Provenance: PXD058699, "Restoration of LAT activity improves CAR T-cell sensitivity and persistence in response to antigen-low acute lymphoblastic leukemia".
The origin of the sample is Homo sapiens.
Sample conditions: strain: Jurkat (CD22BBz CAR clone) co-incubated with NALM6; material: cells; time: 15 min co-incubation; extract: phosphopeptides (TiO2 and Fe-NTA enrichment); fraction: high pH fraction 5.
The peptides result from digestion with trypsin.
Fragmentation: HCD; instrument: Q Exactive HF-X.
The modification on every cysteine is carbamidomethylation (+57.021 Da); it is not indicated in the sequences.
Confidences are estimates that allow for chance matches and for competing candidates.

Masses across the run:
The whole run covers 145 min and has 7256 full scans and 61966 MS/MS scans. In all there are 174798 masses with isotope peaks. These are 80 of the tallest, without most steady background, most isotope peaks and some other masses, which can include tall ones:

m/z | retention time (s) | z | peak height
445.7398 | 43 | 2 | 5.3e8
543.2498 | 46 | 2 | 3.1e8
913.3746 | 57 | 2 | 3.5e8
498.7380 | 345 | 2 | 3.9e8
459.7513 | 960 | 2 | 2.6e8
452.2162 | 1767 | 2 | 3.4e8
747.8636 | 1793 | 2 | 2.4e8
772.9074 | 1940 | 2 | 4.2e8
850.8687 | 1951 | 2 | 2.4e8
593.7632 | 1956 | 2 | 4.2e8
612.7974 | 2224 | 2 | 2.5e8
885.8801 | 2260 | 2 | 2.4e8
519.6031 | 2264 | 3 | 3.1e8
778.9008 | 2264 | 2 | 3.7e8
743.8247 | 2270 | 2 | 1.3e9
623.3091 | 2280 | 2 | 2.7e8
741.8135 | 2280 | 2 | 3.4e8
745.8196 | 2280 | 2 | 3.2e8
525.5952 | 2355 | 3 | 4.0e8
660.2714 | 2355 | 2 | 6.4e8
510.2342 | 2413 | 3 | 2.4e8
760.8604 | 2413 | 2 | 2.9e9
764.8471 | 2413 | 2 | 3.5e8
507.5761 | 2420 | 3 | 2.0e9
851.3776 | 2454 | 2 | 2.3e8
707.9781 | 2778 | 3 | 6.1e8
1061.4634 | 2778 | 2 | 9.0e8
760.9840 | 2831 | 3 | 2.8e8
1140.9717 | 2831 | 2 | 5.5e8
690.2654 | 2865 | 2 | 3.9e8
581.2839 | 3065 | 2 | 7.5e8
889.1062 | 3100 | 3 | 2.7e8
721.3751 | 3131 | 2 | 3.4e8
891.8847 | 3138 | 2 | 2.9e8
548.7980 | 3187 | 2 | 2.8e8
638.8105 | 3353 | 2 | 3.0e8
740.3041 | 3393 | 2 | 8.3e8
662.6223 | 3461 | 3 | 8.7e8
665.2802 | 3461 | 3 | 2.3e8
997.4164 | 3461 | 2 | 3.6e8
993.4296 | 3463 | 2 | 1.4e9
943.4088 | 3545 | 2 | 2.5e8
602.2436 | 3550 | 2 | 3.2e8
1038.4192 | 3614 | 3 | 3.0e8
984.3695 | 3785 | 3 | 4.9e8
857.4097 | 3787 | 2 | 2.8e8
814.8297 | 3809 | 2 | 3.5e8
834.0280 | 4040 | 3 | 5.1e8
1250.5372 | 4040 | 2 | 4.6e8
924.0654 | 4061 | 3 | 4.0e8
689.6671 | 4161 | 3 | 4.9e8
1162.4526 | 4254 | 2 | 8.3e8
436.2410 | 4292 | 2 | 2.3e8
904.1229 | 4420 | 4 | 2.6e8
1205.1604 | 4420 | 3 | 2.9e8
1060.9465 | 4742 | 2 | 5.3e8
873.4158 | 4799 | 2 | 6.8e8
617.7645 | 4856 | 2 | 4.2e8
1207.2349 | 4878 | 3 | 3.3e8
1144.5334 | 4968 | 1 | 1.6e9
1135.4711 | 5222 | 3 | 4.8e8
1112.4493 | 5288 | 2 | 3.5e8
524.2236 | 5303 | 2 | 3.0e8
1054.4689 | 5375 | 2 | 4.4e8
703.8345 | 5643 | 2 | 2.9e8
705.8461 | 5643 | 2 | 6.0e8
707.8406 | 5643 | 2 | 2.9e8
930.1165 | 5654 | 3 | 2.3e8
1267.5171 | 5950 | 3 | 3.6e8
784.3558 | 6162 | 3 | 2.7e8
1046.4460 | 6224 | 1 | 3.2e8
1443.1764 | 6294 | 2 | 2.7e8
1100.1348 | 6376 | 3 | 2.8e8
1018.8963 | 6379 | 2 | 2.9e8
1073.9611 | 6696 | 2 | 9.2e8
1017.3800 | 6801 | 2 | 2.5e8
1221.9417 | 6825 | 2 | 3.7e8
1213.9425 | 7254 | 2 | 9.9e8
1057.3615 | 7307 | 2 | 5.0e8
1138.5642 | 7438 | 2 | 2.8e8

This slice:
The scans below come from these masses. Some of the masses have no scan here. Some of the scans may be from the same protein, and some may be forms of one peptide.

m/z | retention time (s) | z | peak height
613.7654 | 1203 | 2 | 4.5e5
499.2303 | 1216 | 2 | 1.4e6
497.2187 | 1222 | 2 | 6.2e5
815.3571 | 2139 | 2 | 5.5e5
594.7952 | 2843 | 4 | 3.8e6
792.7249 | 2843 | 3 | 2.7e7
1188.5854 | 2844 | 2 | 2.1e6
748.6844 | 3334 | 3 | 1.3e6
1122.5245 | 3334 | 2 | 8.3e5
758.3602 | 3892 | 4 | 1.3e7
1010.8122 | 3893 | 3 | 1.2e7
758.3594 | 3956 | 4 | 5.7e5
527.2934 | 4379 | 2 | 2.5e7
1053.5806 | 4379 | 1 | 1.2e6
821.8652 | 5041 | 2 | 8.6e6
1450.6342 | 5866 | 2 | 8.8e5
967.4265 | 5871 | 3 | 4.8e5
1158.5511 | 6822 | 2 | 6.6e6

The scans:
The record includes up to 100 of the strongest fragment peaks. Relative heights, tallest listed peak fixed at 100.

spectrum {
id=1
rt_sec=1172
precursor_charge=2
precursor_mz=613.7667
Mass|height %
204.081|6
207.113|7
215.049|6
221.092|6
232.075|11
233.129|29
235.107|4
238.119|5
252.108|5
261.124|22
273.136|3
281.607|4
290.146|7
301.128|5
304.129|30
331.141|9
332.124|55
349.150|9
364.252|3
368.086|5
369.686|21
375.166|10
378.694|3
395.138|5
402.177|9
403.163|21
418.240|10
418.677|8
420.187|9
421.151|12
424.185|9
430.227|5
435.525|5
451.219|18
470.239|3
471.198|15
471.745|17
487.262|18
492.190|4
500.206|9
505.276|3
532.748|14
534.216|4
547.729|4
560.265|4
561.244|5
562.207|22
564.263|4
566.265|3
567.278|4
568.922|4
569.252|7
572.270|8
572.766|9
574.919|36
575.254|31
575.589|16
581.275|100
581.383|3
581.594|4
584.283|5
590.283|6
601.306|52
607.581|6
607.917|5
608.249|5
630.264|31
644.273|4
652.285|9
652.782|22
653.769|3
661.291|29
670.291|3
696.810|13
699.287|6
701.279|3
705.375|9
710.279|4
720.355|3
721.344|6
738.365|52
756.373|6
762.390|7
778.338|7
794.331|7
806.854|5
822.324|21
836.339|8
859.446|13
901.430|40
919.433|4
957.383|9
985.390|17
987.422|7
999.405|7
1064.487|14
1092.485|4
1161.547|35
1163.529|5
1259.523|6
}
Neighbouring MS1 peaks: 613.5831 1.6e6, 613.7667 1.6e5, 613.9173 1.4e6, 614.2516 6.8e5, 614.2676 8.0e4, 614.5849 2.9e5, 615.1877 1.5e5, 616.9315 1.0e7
Fragment annotation: [(364.252, "y4"), (705.375, "y7"), (762.390, "y8"), (859.446, "y9"), (430.227, "y9^2"), (368.086, "b3"), (471.745, "y10-H3PO4^2"), (424.185, "b5-H3PO4"), (822.324, "b9-H3PO4")]
Hits:
1. ADT[Phospho]PGPEDGGVK[Label:2H(4)] (prob. 75%)
Protein: Histone-lysine N-methyltransferase 2D (KMT2D, O14686), if the peptide is right

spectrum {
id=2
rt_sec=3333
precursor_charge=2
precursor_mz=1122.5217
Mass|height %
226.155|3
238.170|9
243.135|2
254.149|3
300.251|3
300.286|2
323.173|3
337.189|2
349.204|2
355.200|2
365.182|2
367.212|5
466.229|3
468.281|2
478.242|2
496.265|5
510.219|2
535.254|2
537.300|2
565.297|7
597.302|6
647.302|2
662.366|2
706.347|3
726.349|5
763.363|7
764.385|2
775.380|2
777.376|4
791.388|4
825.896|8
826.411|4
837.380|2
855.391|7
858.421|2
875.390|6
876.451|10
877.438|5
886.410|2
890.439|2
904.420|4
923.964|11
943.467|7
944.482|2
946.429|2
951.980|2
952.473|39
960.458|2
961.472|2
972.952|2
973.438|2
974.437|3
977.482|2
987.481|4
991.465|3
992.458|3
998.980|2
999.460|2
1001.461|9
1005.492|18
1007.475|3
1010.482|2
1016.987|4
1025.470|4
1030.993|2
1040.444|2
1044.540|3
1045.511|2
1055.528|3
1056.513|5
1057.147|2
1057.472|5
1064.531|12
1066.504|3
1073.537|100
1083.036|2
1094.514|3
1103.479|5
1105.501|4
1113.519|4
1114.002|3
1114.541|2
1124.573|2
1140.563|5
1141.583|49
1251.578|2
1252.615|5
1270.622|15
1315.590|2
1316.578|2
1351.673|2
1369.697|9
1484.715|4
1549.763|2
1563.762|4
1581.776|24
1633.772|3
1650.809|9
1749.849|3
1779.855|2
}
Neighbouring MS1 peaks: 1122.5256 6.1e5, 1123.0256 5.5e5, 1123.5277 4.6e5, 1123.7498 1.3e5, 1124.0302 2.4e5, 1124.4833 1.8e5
Fragment annotation: [(238.170, "y2"), (367.212, "y3"), (496.265, "y4"), (597.302, "y5"), (726.349, "y6"), (855.391, "y7"), (1044.540, "y9"), (1141.583, "y10"), (1270.622, "y11"), (1369.697, "y12"), (1484.715, "y13"), (1581.776, "y14"), (791.388, "y14^2"), (972.952, "y17^2"), (1001.461, "y18^2"), (243.135, "b2"), (974.437, "b9"), (1103.479, "b10"), (349.204, "y3-H2O"), (478.242, "y4-H2O"), (837.380, "y7-H2O"), (1124.573, "y10-NH3"), (1252.615, "y11-H2O"), (1351.673, "y12-H2O"), (1563.762, "y14-H2O"), (1749.849, "y16-H3PO4"), (923.964, "y17-H3PO4^2"), (952.473, "y18-H3PO4^2"), (992.458, "y18-H2O^2"), (1016.987, "y19-H3PO4^2"), (1057.472, "y19-NH3^2"), (565.297, "b6-H3PO4"), (777.376, "b8-H3PO4"), (876.451, "b9-H3PO4"), (1005.492, "b10-H3PO4"), (1549.763, "b15-H3PO4"), (775.380, "b15-H3PO4^2"), (1650.809, "b16-H3PO4"), (1779.855, "b17-H3PO4"), (890.439, "b17-H3PO4^2"), (946.429, "a9"), (1073.537, "prec-H3PO4^2"), (1113.519, "prec-H2O^2"), (1114.002, "prec-NH3^2"), (254.149, "internal GPV")]
Hits:
1. LEGPVS[Phospho]PDVEPGK[Label:2H(4)]EETEESK[Label:2H(4)] (prob. 99%)
Protein: Histone-lysine N-methyltransferase 2D (KMT2D, O14686)

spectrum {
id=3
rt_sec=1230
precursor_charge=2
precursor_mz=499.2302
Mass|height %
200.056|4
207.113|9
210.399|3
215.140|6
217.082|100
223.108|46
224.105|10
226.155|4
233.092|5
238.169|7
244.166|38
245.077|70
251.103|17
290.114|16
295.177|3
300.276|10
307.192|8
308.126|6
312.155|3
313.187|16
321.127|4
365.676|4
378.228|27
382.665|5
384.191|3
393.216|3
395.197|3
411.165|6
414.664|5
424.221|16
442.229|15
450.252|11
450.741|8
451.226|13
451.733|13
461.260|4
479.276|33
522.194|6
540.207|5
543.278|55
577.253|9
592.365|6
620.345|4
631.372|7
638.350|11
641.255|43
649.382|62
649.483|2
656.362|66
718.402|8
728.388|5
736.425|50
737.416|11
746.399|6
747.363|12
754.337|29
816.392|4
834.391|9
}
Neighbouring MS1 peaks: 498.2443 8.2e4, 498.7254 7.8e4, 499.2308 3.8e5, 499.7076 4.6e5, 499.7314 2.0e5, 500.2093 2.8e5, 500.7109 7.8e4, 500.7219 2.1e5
Fragment annotation: [(238.169, "y2"), (577.253, "y5"), (747.363, "y7"), (834.391, "y8"), (251.103, "b2"), (308.126, "b3"), (307.192, "y3-H3PO4"), (378.228, "y4-H3PO4"), (479.276, "y5-H3PO4"), (592.365, "y6-H3PO4"), (649.382, "y7-H3PO4"), (736.425, "y8-H3PO4"), (816.392, "y8-H2O"), (233.092, "b2-H2O"), (290.114, "b3-H2O"), (223.108, "a2")]
Hits:
1. YSGLTAS[Phospho]SK[Label:2H(4)] (prob. 85%)
2. YSGLT[Phospho]ASSK[Label:2H(4)] (prob. 10%)
3. YSGLTASS[Phospho]K[Label:2H(4)] (prob. 5%)
Localization is not certain.
Protein: Uncharacterized protein KIAA1143 (KIAA1143, Q96AT1)

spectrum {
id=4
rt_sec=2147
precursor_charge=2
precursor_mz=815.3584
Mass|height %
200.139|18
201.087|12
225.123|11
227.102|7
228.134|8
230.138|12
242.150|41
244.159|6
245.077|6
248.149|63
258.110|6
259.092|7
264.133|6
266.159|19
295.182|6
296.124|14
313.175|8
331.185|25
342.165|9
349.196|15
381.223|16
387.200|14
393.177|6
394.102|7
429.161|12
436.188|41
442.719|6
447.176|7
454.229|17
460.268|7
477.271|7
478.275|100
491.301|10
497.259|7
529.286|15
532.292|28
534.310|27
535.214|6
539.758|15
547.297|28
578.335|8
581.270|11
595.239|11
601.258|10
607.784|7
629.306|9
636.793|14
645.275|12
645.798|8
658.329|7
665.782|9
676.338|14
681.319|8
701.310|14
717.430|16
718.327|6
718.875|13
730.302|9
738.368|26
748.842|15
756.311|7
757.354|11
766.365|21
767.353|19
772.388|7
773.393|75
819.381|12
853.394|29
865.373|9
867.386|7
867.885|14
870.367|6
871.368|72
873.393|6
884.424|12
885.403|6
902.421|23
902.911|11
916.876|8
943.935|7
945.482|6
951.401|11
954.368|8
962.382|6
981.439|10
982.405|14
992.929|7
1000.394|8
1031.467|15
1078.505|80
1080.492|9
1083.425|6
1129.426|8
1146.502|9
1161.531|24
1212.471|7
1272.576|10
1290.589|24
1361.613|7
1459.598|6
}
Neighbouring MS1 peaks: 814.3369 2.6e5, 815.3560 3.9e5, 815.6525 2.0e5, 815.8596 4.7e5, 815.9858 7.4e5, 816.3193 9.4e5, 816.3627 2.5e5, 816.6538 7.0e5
Fragment annotation: [(491.301, "y5"), (578.335, "y6"), (738.368, "y7"), (853.394, "y8"), (981.439, "y9"), (1078.505, "y10"), (539.758, "y10^2"), (242.150, "b2"), (1161.531, "y11-H3PO4"), (581.270, "y11-H3PO4^2"), (1290.589, "y12-H3PO4"), (645.798, "y12-H3PO4^2"), (225.123, "b2-NH3"), (454.229, "b4-H3PO4"), (766.365, "prec-H3PO4^2")]
Hits:
1. LQET[Phospho]PQDCSGGPVR[Label:13C(6)] (prob. 99%)
Protein: Histone-lysine N-methyltransferase 2D (KMT2D, O14686)

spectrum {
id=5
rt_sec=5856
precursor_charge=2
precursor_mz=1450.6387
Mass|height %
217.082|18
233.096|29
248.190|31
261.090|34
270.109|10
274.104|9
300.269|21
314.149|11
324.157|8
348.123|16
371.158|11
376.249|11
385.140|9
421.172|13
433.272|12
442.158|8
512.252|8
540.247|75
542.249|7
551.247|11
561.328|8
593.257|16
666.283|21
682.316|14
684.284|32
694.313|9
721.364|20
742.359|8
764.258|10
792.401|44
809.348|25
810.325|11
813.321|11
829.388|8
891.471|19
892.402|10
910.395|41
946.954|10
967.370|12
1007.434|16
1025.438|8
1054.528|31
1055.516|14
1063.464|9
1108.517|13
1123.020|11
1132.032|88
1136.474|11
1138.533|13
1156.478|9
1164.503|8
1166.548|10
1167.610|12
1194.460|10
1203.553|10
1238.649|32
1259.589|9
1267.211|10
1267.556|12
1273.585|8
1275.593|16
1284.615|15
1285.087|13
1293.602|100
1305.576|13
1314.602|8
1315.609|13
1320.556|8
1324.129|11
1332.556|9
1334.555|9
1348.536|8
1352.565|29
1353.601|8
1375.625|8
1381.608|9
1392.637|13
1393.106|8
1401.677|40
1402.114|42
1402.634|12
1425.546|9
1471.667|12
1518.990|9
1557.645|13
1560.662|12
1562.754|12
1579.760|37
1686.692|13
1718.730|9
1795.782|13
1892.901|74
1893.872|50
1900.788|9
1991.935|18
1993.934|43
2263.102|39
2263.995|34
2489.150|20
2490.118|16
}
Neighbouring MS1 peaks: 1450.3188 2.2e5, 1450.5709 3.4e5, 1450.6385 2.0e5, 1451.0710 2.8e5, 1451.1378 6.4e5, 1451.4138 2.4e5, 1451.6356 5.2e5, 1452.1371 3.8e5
Fragment annotation: [(248.190, "y2"), (376.249, "y3"), (433.272, "y4"), (561.328, "y5"), (721.364, "y6"), (792.401, "y7"), (891.471, "y8"), (1054.528, "y9"), (1167.610, "y10"), (1238.649, "y11"), (1579.760, "y14"), (1892.901, "y17"), (946.954, "y17^2"), (1993.934, "y18"), (1132.032, "y21^2"), (2489.150, "y23"), (1293.602, "y24^2"), (1562.754, "y14-NH3"), (1123.020, "y21-H2O^2"), (1284.615, "y24-H2O^2"), (1285.087, "y24-NH3^2"), (314.149, "b3-H3PO4"), (540.247, "b5-H3PO4"), (694.313, "b7-H3PO4"), (809.348, "b8-H3PO4"), (910.395, "b9-H3PO4"), (1007.434, "b10-H3PO4"), (1352.565, "b13-H3PO4"), (217.082, "internal DT"), (270.109, "internal PGD"), (274.104, "internal GDT"), (324.157, "internal PPE"), (371.158, "internal PGDT"), (593.257, "internal PPEPGD")]
Hits:
1. FS[Phospho]PPEPGDTPTDEPDALYVACQGQPK[Label:2H(4)] (prob. 98%)
Protein: Histone-lysine N-methyltransferase 2D (KMT2D, O14686)

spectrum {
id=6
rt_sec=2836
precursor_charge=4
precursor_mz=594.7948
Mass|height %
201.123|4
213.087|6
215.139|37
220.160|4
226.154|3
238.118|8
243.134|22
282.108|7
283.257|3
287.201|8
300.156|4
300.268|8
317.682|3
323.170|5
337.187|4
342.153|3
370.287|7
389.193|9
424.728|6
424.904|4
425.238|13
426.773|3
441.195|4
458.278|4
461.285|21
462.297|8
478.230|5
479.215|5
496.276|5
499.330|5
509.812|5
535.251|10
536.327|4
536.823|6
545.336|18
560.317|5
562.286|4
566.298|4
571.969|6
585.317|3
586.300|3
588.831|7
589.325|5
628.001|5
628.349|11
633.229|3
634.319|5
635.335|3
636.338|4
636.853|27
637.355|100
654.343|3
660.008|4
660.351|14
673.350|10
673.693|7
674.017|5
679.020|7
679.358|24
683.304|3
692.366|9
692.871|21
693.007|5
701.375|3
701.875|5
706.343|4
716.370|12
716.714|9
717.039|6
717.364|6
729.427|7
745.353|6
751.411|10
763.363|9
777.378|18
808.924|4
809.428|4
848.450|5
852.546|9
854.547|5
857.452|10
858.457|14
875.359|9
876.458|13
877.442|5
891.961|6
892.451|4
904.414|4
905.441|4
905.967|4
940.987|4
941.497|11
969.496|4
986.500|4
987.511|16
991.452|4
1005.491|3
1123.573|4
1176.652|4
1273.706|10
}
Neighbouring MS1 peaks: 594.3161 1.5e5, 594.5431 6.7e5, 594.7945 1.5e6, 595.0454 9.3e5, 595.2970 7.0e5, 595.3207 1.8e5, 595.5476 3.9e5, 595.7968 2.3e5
Against scan 2, this peptide measures about 132.12 Da heavier. The peaks in common include that scan's b2. Moved by the same mass: scan 2's y2 to 370.287 (y3 here), y3 to 499.330 (y4 here), y5 to 729.427 (y6 here), y6 to 858.457 (y7 here), y7 to 987.511 (y8 here).
Fragment annotation: [(283.257, "y2"), (370.287, "y3"), (499.330, "y4"), (729.427, "y6"), (858.457, "y7"), (987.511, "y8"), (560.317, "y9^2"), (1176.652, "y10"), (588.831, "y10^2"), (1273.706, "y11"), (637.355, "y11^2"), (425.238, "y11^3"), (701.875, "y12^2"), (751.411, "y13^2"), (808.924, "y14^2"), (857.452, "y15^2"), (571.969, "y15^3"), (693.007, "y18^3"), (243.134, "b2"), (300.156, "b3"), (496.276, "b5"), (875.359, "b8"), (969.496, "y8-H2O"), (628.349, "y11-H2O^2"), (692.871, "y12-H2O^2"), (848.450, "y15-H2O^2"), (891.961, "y16-H3PO4^2"), (941.497, "y17-H3PO4^2"), (777.378, "b8-H3PO4"), (876.458, "b9-H3PO4"), (1005.491, "b10-H3PO4"), (215.139, "a2"), (213.087, "internal PD"), (220.160, "internal SK[Label:2H(4)]"), (287.201, "internal PGK[Label:2H(4)]"), (441.195, "internal PDVE"), (809.428, "y14^2+i")]
Hits:
1. LEGPVS[Phospho]PDVEPGK[Label:2H(4)]EETEESK[Label:2H(4)]K[Label:2H(4)] (prob. 99%)
Protein: Histone-lysine N-methyltransferase 2D (KMT2D, O14686)

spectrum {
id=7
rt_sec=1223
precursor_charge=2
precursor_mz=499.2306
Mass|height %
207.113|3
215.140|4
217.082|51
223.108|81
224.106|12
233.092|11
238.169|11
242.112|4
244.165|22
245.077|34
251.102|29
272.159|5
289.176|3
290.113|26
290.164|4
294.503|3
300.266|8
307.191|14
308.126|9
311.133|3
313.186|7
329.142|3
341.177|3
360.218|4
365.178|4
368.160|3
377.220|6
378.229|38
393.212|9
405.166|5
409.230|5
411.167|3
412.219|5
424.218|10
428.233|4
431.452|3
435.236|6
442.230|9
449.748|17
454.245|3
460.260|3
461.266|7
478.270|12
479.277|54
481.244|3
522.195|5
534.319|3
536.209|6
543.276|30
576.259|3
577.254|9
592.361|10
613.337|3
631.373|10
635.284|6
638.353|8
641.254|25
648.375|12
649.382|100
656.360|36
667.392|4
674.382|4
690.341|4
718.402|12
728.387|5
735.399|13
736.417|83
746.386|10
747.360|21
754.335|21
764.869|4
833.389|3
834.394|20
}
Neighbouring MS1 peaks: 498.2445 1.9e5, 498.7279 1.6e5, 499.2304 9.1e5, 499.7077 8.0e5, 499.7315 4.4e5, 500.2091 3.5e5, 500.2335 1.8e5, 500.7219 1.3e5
The same precursor as scan 3 and at about the same time. The peaks in common include that scan's b2, b3, y2, y5, y7 and y8.
Fragment annotation: [(238.169, "y2"), (405.166, "y3"), (577.254, "y5"), (690.341, "y6"), (747.360, "y7"), (834.394, "y8"), (251.102, "b2"), (308.126, "b3"), (307.191, "y3-H3PO4"), (378.229, "y4-H3PO4"), (479.277, "y5-H3PO4"), (592.361, "y6-H3PO4"), (649.382, "y7-H3PO4"), (365.178, "y7-H2O^2"), (736.417, "y8-H3PO4"), (233.092, "b2-H2O"), (290.113, "b3-H2O"), (223.108, "a2"), (215.140, "internal LT"), (272.159, "internal GLT")]
Hits:
1. YSGLTAS[Phospho]SK[Label:2H(4)] (prob. 90%)
2. YSGLTASS[Phospho]K[Label:2H(4)] (prob. 5%)
Localization is not certain.
Protein: Uncharacterized protein KIAA1143 (KIAA1143, Q96AT1)

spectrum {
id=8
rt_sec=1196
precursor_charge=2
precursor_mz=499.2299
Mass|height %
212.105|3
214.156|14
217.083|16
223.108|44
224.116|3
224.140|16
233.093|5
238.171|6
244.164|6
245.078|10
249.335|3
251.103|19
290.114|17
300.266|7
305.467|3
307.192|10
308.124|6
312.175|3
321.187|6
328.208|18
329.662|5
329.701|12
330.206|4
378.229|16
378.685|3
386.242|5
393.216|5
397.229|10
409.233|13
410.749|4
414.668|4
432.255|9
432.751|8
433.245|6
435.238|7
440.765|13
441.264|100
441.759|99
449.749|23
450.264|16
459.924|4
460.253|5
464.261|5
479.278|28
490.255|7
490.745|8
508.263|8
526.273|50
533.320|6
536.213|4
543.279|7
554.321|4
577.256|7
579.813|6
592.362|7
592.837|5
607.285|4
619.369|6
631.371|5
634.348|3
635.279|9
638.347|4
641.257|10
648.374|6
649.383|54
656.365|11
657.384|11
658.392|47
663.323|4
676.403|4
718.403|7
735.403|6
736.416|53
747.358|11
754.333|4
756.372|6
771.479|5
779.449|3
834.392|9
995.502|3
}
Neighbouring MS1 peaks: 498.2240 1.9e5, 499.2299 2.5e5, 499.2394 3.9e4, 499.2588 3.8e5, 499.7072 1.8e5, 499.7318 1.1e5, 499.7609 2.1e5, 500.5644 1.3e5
Same precursor as scan 3. The peaks in common include scan 3's b2, b3, y2, y5, y7 and y8.
Fragment annotation: [(238.171, "y2"), (577.256, "y5"), (747.358, "y7"), (834.392, "y8"), (251.103, "b2"), (308.124, "b3"), (307.192, "y3-H3PO4"), (378.229, "y4-H3PO4"), (479.278, "y5-H3PO4"), (592.362, "y6-H3PO4"), (649.383, "y7-H3PO4"), (736.416, "y8-H3PO4"), (233.093, "b2-H2O"), (290.114, "b3-H2O"), (223.108, "a2")]
Hits:
1. YSGLTAS[Phospho]SK[Label:2H(4)] (prob. 85%)
2. YSGLTASS[Phospho]K[Label:2H(4)] (prob. 5%)
3. YSGLT[Phospho]ASSK[Label:2H(4)] (prob. 5%)
Localization is not certain.
Protein: Uncharacterized protein KIAA1143 (KIAA1143, Q96AT1)

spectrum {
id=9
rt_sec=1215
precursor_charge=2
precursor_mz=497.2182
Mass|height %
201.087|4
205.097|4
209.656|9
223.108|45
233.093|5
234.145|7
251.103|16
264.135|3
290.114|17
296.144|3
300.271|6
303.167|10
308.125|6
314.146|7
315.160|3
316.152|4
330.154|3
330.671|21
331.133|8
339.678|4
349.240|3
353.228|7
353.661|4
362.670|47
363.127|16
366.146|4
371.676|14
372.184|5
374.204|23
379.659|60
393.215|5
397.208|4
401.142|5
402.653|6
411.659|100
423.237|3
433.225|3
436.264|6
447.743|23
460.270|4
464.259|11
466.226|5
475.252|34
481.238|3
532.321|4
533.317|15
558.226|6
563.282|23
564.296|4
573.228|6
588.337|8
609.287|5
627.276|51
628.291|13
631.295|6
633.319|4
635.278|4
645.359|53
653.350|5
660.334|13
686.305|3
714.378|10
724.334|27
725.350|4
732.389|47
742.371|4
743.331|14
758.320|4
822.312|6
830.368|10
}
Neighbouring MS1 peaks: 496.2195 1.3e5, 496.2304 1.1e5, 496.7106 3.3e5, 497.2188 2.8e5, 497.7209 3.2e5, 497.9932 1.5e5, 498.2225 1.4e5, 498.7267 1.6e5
Against scan 8, this peptide measures about 4.02 Da lighter. Recurring here: scan 8's b2 and b3. Moved by the same mass: that scan's y2 to 234.145, y5 to 573.228, y7 to 743.331, y8 to 830.368.
Fragment annotation: [(234.145, "y2"), (401.142, "y3"), (573.228, "y5"), (686.305, "y6"), (743.331, "y7"), (830.368, "y8"), (251.103, "b2"), (308.125, "b3"), (303.167, "y3-H3PO4"), (374.204, "y4-H3PO4"), (475.252, "y5-H3PO4"), (588.337, "y6-H3PO4"), (645.359, "y7-H3PO4"), (732.389, "y8-H3PO4"), (233.093, "b2-H2O"), (290.114, "b3-H2O"), (223.108, "a2")]
Hits:
1. YSGLTAS[Phospho]SK (prob. 90%)
2. YSGLTASS[Phospho]K (prob. 5%)
Localization is not certain.
Protein: Uncharacterized protein KIAA1143 (KIAA1143, Q96AT1)

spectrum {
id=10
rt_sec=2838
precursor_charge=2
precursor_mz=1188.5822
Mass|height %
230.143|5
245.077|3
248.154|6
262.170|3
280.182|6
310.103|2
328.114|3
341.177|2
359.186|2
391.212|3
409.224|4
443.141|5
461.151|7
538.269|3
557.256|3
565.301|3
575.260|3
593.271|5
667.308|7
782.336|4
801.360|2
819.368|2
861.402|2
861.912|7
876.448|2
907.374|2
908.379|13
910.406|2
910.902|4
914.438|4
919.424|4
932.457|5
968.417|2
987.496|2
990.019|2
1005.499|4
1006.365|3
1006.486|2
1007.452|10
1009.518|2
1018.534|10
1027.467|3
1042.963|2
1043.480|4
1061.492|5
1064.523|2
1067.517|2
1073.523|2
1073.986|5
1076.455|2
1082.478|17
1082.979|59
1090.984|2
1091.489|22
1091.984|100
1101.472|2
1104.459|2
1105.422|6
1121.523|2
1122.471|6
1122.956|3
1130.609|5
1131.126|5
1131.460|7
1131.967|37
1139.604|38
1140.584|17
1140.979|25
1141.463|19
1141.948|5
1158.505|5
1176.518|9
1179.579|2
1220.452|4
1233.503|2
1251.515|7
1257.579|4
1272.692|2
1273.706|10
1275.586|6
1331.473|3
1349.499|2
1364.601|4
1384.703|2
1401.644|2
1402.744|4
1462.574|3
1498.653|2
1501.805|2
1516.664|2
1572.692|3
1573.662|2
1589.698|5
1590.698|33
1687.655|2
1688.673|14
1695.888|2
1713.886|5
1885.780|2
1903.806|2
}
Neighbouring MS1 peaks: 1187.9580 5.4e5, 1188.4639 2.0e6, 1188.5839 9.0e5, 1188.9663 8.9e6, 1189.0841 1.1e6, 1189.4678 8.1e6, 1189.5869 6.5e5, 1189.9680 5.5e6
Against scan 2, this peptide measures about 132.12 Da heavier. Shifted by that mass: that scan's y7 to 987.496 (y8 here), y10 to 1273.706 (y11 here), y11 to 1402.744 (y12 here), y12 to 1501.805 (y13 here), y14 to 1713.886 (y15 here).
Fragment annotation: [(987.496, "y8"), (1273.706, "y11"), (1402.744, "y12"), (1501.805, "y13"), (1713.886, "y15"), (1067.517, "y19^2"), (1695.888, "y15-H2O"), (990.019, "y18-H3PO4^2"), (1018.534, "y19-H3PO4^2"), (565.301, "b6-H3PO4"), (876.448, "b9-H3PO4"), (1005.499, "b10-H3PO4"), (1064.523, "b20-H3PO4^2"), (1139.604, "prec-H3PO4^2"), (1179.579, "prec-H2O^2")]
Hits:
1. LEGPVS[Phospho]PDVEPGK[Label:2H(4)]EETEESK[Label:2H(4)]K[Label:2H(4)] (prob. 85%)
Protein: Histone-lysine N-methyltransferase 2D (KMT2D, O14686)

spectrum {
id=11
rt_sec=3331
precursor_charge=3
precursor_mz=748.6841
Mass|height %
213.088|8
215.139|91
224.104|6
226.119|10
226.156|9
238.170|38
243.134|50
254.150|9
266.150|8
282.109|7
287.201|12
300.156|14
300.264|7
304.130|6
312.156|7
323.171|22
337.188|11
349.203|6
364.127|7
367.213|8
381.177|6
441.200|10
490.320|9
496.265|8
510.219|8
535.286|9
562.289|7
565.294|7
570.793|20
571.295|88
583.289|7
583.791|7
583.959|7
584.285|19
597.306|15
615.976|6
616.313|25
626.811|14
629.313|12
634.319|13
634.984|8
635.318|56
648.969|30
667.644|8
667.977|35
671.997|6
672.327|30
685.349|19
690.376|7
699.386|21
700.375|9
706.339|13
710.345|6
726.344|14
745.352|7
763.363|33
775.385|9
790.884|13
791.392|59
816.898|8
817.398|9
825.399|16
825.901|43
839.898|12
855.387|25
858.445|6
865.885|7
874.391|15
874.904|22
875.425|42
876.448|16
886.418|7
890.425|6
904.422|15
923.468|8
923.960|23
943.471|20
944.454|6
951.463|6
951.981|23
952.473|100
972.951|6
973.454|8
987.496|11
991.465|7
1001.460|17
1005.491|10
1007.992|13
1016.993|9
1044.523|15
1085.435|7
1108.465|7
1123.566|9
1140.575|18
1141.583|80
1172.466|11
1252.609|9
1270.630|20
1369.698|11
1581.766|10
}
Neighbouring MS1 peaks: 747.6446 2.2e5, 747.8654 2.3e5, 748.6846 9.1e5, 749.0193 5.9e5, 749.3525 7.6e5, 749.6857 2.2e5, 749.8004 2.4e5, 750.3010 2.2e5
The same neutral mass as scan 2, at another charge and at about the same time. The peaks in common include scan 2's y9, y10, y11, y12, y14, y14^2, y17^2 and y18^2.
Fragment annotation: [(238.170, "y2"), (367.213, "y3"), (597.306, "y5"), (726.344, "y6"), (855.387, "y7"), (987.496, "y8"), (1044.523, "y9"), (1141.583, "y10"), (571.295, "y10^2"), (1270.630, "y11"), (1369.698, "y12"), (685.349, "y12^2"), (1581.766, "y14"), (791.392, "y14^2"), (972.951, "y17^2"), (648.969, "y17^3"), (1001.460, "y18^2"), (667.977, "y18^3"), (243.134, "b2"), (300.156, "b3"), (874.904, "b16^2"), (349.203, "y3-H2O"), (1123.566, "y10-H2O"), (562.289, "y10-H2O^2"), (1252.609, "y11-H2O"), (626.811, "y11-H2O^2"), (875.425, "y16-H3PO4^2"), (923.960, "y17-H3PO4^2"), (952.473, "y18-H3PO4^2"), (1016.993, "y19-H3PO4^2"), (565.294, "b6-H3PO4"), (876.448, "b9-H3PO4"), (1005.491, "b10-H3PO4"), (775.385, "b15-H3PO4^2"), (825.901, "b16-H3PO4^2"), (865.885, "b16-H2O^2"), (890.425, "b17-H3PO4^2"), (215.139, "a2"), (213.088, "internal PD"), (254.150, "internal GPV"), (287.201, "internal PGK[Label:2H(4)]"), (312.156, "internal PDV"), (364.127, "internal PVS[Phospho]"), (441.200, "internal PDVE"), (973.454, "y17^2+i")]
Hits:
1. LEGPVS[Phospho]PDVEPGK[Label:2H(4)]EETEESK[Label:2H(4)] (prob. 99%)
Protein: Histone-lysine N-methyltransferase 2D (KMT2D, O14686)

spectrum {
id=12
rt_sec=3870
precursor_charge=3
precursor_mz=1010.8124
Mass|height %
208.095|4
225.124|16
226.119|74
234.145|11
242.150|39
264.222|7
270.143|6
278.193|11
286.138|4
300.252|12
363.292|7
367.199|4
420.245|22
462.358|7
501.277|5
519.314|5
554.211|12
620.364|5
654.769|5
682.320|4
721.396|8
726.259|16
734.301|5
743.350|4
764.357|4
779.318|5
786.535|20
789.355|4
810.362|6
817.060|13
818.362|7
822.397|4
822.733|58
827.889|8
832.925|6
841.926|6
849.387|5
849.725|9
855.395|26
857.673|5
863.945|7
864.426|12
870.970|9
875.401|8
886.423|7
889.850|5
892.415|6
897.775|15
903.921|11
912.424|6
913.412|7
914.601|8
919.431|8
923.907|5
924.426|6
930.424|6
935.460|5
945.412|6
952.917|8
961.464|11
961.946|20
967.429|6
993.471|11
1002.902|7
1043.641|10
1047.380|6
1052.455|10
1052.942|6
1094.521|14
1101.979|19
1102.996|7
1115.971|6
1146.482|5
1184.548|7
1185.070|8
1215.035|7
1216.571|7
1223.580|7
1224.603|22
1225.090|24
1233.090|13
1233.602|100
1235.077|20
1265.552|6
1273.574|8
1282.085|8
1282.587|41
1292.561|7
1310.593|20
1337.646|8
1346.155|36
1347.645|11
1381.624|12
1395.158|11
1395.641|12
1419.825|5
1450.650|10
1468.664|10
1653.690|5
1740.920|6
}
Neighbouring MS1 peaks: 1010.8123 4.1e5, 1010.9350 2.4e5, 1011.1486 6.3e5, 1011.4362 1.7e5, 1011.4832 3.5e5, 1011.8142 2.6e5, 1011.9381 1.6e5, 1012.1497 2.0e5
Fragment annotation: [(264.222, "y2"), (363.292, "y3"), (462.358, "y4"), (786.535, "y7"), (914.601, "y8"), (1043.641, "y9"), (1419.825, "y12"), (1282.587, "y22^2"), (1395.158, "y24^2"), (242.150, "b2"), (1740.920, "y15-H3PO4"), (870.970, "y15-H3PO4^2"), (1185.070, "y21-H3PO4^2"), (1233.602, "y22-H3PO4^2"), (1273.574, "y22-H2O^2"), (1346.155, "y24-H3PO4^2"), (1450.650, "y25-NH3^2"), (225.124, "b2-NH3"), (945.412, "b17-H3PO4^2"), (554.211, "internal PPDED")]
Hits:
1. IQPQPPDEDGDHS[Phospho]DK[Label:2H(4)]EDEQPQVVVLK[Label:2H(4)] (prob. 90%)
Protein: Uncharacterized protein KIAA1143 (KIAA1143, Q96AT1)

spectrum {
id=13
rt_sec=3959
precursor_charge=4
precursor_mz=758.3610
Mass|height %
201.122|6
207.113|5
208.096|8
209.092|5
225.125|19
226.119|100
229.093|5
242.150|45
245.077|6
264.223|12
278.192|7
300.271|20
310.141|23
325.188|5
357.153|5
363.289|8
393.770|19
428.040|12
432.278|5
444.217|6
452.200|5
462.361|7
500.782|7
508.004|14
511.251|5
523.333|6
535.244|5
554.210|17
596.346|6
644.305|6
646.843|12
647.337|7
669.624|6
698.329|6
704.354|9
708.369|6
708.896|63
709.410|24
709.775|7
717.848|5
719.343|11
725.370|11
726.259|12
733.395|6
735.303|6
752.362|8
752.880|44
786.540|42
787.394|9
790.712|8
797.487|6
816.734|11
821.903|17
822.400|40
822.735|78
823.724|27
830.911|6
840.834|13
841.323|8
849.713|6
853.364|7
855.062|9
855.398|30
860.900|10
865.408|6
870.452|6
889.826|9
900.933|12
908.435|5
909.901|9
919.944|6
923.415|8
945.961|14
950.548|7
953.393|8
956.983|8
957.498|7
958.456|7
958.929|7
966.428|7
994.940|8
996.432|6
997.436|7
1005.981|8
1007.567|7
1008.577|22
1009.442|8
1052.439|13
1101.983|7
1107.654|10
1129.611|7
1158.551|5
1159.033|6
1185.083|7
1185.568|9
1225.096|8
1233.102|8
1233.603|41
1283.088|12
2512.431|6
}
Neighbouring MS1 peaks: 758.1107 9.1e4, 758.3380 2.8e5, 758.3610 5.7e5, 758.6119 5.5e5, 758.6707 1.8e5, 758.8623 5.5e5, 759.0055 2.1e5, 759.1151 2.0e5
The same neutral mass as scan 12, in a different charge state. Recurring here: scan 12's b2, y2, y3, y4 and y7.
Fragment annotation: [(264.223, "y2"), (363.289, "y3"), (462.361, "y4"), (786.540, "y7"), (393.770, "y7^2"), (919.944, "y15^2"), (1005.981, "y17^2"), (752.362, "y19^3"), (855.398, "y22^3"), (242.150, "b2"), (956.983, "y17-H3PO4^2"), (1185.083, "y21-H3PO4^2"), (1233.603, "y22-H3PO4^2"), (225.125, "b2-NH3"), (310.141, "internal PPD"), (325.188, "internal PQV"), (554.210, "internal PPDED")]
Hits:
1. IQPQPPDEDGDHS[Phospho]DK[Label:2H(4)]EDEQPQVVVLK[Label:2H(4)] (prob. 90%)
Protein: Uncharacterized protein KIAA1143 (KIAA1143, Q96AT1)

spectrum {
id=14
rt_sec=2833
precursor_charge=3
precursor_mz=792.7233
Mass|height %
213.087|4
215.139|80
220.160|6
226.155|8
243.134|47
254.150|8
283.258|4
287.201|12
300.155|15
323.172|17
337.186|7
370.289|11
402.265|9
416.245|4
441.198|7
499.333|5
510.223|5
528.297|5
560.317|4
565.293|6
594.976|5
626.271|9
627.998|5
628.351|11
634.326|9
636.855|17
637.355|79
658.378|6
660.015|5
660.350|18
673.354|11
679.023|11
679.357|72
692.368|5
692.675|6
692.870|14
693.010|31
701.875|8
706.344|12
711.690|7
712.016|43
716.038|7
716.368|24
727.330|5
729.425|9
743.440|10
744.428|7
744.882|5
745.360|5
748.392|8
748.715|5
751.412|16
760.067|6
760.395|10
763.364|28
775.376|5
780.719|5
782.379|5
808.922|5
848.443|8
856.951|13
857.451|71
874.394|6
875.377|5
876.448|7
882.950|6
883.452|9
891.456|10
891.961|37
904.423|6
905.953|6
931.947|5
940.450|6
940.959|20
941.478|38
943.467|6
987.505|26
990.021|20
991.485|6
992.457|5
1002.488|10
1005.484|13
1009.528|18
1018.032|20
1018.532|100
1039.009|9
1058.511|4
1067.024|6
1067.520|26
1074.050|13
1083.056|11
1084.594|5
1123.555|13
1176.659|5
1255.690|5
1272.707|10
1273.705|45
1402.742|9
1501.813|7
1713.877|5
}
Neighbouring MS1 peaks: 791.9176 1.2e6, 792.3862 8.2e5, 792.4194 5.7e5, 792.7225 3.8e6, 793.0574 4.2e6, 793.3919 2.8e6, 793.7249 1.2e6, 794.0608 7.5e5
Same neutral mass as scan 10, in a different charge state and at about the same time. The peaks in common include scan 10's y8, y11, y12, y13, y15 and y19^2.
Fragment annotation: [(283.258, "y2"), (370.289, "y3"), (499.333, "y4"), (729.425, "y6"), (987.505, "y8"), (560.317, "y9^2"), (1176.659, "y10"), (1273.705, "y11"), (637.355, "y11^2"), (1402.742, "y12"), (701.875, "y12^2"), (1501.813, "y13"), (751.412, "y13^2"), (808.922, "y14^2"), (1713.877, "y15"), (857.451, "y15^2"), (1039.009, "y18^2"), (693.010, "y18^3"), (1067.520, "y19^2"), (712.016, "y19^3"), (243.134, "b2"), (300.155, "b3"), (1255.690, "y11-H2O"), (628.351, "y11-H2O^2"), (692.870, "y12-H2O^2"), (848.443, "y15-H2O^2"), (891.961, "y16-H3PO4^2"), (931.947, "y16-H2O^2"), (990.021, "y18-H3PO4^2"), (1018.532, "y19-H3PO4^2"), (1058.511, "y19-H2O^2"), (1083.056, "y20-H3PO4^2"), (565.293, "b6-H3PO4"), (876.448, "b9-H3PO4"), (1005.484, "b10-H3PO4"), (215.139, "a2"), (760.067, "prec-H3PO4^3"), (213.087, "internal PD"), (220.160, "internal SK[Label:2H(4)]"), (254.150, "internal GPV"), (287.201, "internal PGK[Label:2H(4)]"), (416.245, "internal EPGK[Label:2H(4)]"), (441.198, "internal PDVE"), (760.395, "prec-H3PO4^3+i")]
Hits:
1. LEGPVS[Phospho]PDVEPGK[Label:2H(4)]EETEESK[Label:2H(4)]K[Label:2H(4)] (prob. 99%)
Protein: Histone-lysine N-methyltransferase 2D (KMT2D, O14686)

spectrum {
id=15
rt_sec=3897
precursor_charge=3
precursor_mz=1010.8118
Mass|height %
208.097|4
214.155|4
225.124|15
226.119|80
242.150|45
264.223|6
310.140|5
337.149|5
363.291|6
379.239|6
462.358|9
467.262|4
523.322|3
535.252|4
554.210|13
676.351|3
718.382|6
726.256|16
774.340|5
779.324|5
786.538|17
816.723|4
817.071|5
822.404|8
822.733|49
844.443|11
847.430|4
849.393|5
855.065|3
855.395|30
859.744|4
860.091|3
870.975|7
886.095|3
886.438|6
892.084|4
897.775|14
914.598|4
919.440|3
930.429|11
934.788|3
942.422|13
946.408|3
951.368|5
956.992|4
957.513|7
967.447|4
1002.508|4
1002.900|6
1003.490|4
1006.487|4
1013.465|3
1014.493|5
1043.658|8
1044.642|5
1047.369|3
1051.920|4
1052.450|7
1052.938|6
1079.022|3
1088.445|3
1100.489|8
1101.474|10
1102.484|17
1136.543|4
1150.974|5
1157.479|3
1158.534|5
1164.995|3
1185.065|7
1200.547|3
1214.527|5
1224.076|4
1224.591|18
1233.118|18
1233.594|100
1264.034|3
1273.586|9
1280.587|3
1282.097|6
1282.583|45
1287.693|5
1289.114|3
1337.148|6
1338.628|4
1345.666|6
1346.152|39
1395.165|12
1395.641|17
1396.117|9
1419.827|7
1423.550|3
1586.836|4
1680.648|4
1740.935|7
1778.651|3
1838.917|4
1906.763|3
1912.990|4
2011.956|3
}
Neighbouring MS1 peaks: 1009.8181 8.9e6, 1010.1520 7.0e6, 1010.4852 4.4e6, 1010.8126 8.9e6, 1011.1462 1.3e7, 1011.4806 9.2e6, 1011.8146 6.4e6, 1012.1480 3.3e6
The same neutral mass as scan 13, in a different charge state. The peaks in common include scan 13's b2, y2, y3, y4 and y7.
Fragment annotation: [(264.223, "y2"), (363.291, "y3"), (462.358, "y4"), (786.538, "y7"), (914.598, "y8"), (1419.827, "y12"), (1838.917, "y15"), (1282.583, "y22^2"), (930.429, "y24^3"), (242.150, "b2"), (467.262, "b4"), (1740.935, "y15-H3PO4"), (870.975, "y15-H3PO4^2"), (1912.990, "y17-H3PO4"), (956.992, "y17-H3PO4^2"), (1079.022, "y19-H3PO4^2"), (1136.543, "y20-H3PO4^2"), (1185.065, "y21-H3PO4^2"), (1233.594, "y22-H3PO4^2"), (1273.586, "y22-H2O^2"), (1346.152, "y24-H3PO4^2"), (225.124, "b2-NH3"), (214.155, "a2"), (310.140, "internal PPD"), (523.322, "internal PQVVV"), (535.252, "internal PQPPD"), (554.210, "internal PPDED")]
Hits:
1. IQPQPPDEDGDHS[Phospho]DK[Label:2H(4)]EDEQPQVVVLK[Label:2H(4)] (prob. 99%)
Protein: Uncharacterized protein KIAA1143 (KIAA1143, Q96AT1)

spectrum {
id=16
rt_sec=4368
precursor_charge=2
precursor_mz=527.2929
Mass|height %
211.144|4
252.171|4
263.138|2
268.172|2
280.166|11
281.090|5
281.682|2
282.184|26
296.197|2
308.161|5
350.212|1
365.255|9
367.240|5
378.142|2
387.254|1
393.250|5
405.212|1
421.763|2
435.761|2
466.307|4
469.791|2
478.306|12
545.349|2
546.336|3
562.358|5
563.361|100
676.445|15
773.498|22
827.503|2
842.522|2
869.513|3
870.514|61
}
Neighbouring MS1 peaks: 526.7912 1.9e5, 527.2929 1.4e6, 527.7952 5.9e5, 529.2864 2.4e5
Fragment annotation: [(268.172, "y2"), (367.240, "y3"), (466.307, "y4"), (563.361, "y5"), (282.184, "y5^2"), (676.445, "y6"), (773.498, "y7"), (387.254, "y7^2"), (281.090, "b2"), (378.142, "b3"), (350.212, "y3-NH3"), (545.349, "y5-H2O"), (546.336, "y5-NH3"), (842.522, "y8-H3PO4"), (421.763, "y8-H3PO4^2"), (280.166, "b3-H3PO4"), (393.250, "b4-H3PO4"), (478.306, "prec-H3PO4^2"), (211.144, "internal PL"), (296.197, "internal PVV")]
Hits:
1. LS[Phospho]PLPVVSR[Label:13C(6)] (prob. 99%)
Protein: Histone-lysine N-methyltransferase 2D (KMT2D, O14686)

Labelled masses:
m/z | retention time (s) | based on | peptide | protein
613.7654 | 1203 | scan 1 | ADT[Phospho]PGPEDGGVK[Label:2H(4)] (uncertain) | KMT2D, if the peptide is right
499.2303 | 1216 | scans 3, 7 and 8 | YSGLTAS[Phospho]SK[Label:2H(4)] (site uncertain) | KIAA1143
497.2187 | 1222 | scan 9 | YSGLTAS[Phospho]SK (site uncertain) | KIAA1143
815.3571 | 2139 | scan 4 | LQET[Phospho]PQDCSGGPVR[Label:13C(6)] | KMT2D
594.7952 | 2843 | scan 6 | LEGPVS[Phospho]PDVEPGK[Label:2H(4)]EETEESK[Label:2H(4)]K[Label:2H(4)] | KMT2D
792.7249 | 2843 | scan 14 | LEGPVS[Phospho]PDVEPGK[Label:2H(4)]EETEESK[Label:2H(4)]K[Label:2H(4)] | KMT2D
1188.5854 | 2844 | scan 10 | LEGPVS[Phospho]PDVEPGK[Label:2H(4)]EETEESK[Label:2H(4)]K[Label:2H(4)] | KMT2D
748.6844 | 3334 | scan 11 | LEGPVS[Phospho]PDVEPGK[Label:2H(4)]EETEESK[Label:2H(4)] | KMT2D
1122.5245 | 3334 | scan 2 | LEGPVS[Phospho]PDVEPGK[Label:2H(4)]EETEESK[Label:2H(4)] | KMT2D
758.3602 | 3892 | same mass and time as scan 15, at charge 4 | IQPQPPDEDGDHS[Phospho]DK[Label:2H(4)]EDEQPQVVVLK[Label:2H(4)] | KIAA1143
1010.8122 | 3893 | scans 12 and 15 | IQPQPPDEDGDHS[Phospho]DK[Label:2H(4)]EDEQPQVVVLK[Label:2H(4)] | KIAA1143
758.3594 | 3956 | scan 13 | IQPQPPDEDGDHS[Phospho]DK[Label:2H(4)]EDEQPQVVVLK[Label:2H(4)] | KIAA1143
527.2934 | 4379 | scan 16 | LS[Phospho]PLPVVSR[Label:13C(6)] | KMT2D
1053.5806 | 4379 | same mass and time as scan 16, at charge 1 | LS[Phospho]PLPVVSR[Label:13C(6)] | KMT2D
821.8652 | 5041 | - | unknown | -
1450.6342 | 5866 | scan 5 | FS[Phospho]PPEPGDTPTDEPDALYVACQGQPK[Label:2H(4)] | KMT2D
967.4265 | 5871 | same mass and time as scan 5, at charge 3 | FS[Phospho]PPEPGDTPTDEPDALYVACQGQPK[Label:2H(4)] | KMT2D
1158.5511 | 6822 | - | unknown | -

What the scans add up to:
- Scans 2, 4, 5, 6, 10, 11, 14 and 16: 5 peptides of Histone-lysine N-methyltransferase 2D (KMT2D, O14686). These scans cover residues 51-64, 372-397, 653-661 and 1666-1686 of its 5537 residues. Scan 1 may belong here too.
- Scans 3, 7, 8, 9, 12, 13 and 15: 2 peptides of Uncharacterized protein KIAA1143 (KIAA1143, Q96AT1). These scans cover residues 38-63 and 109-117 of its 154 residues.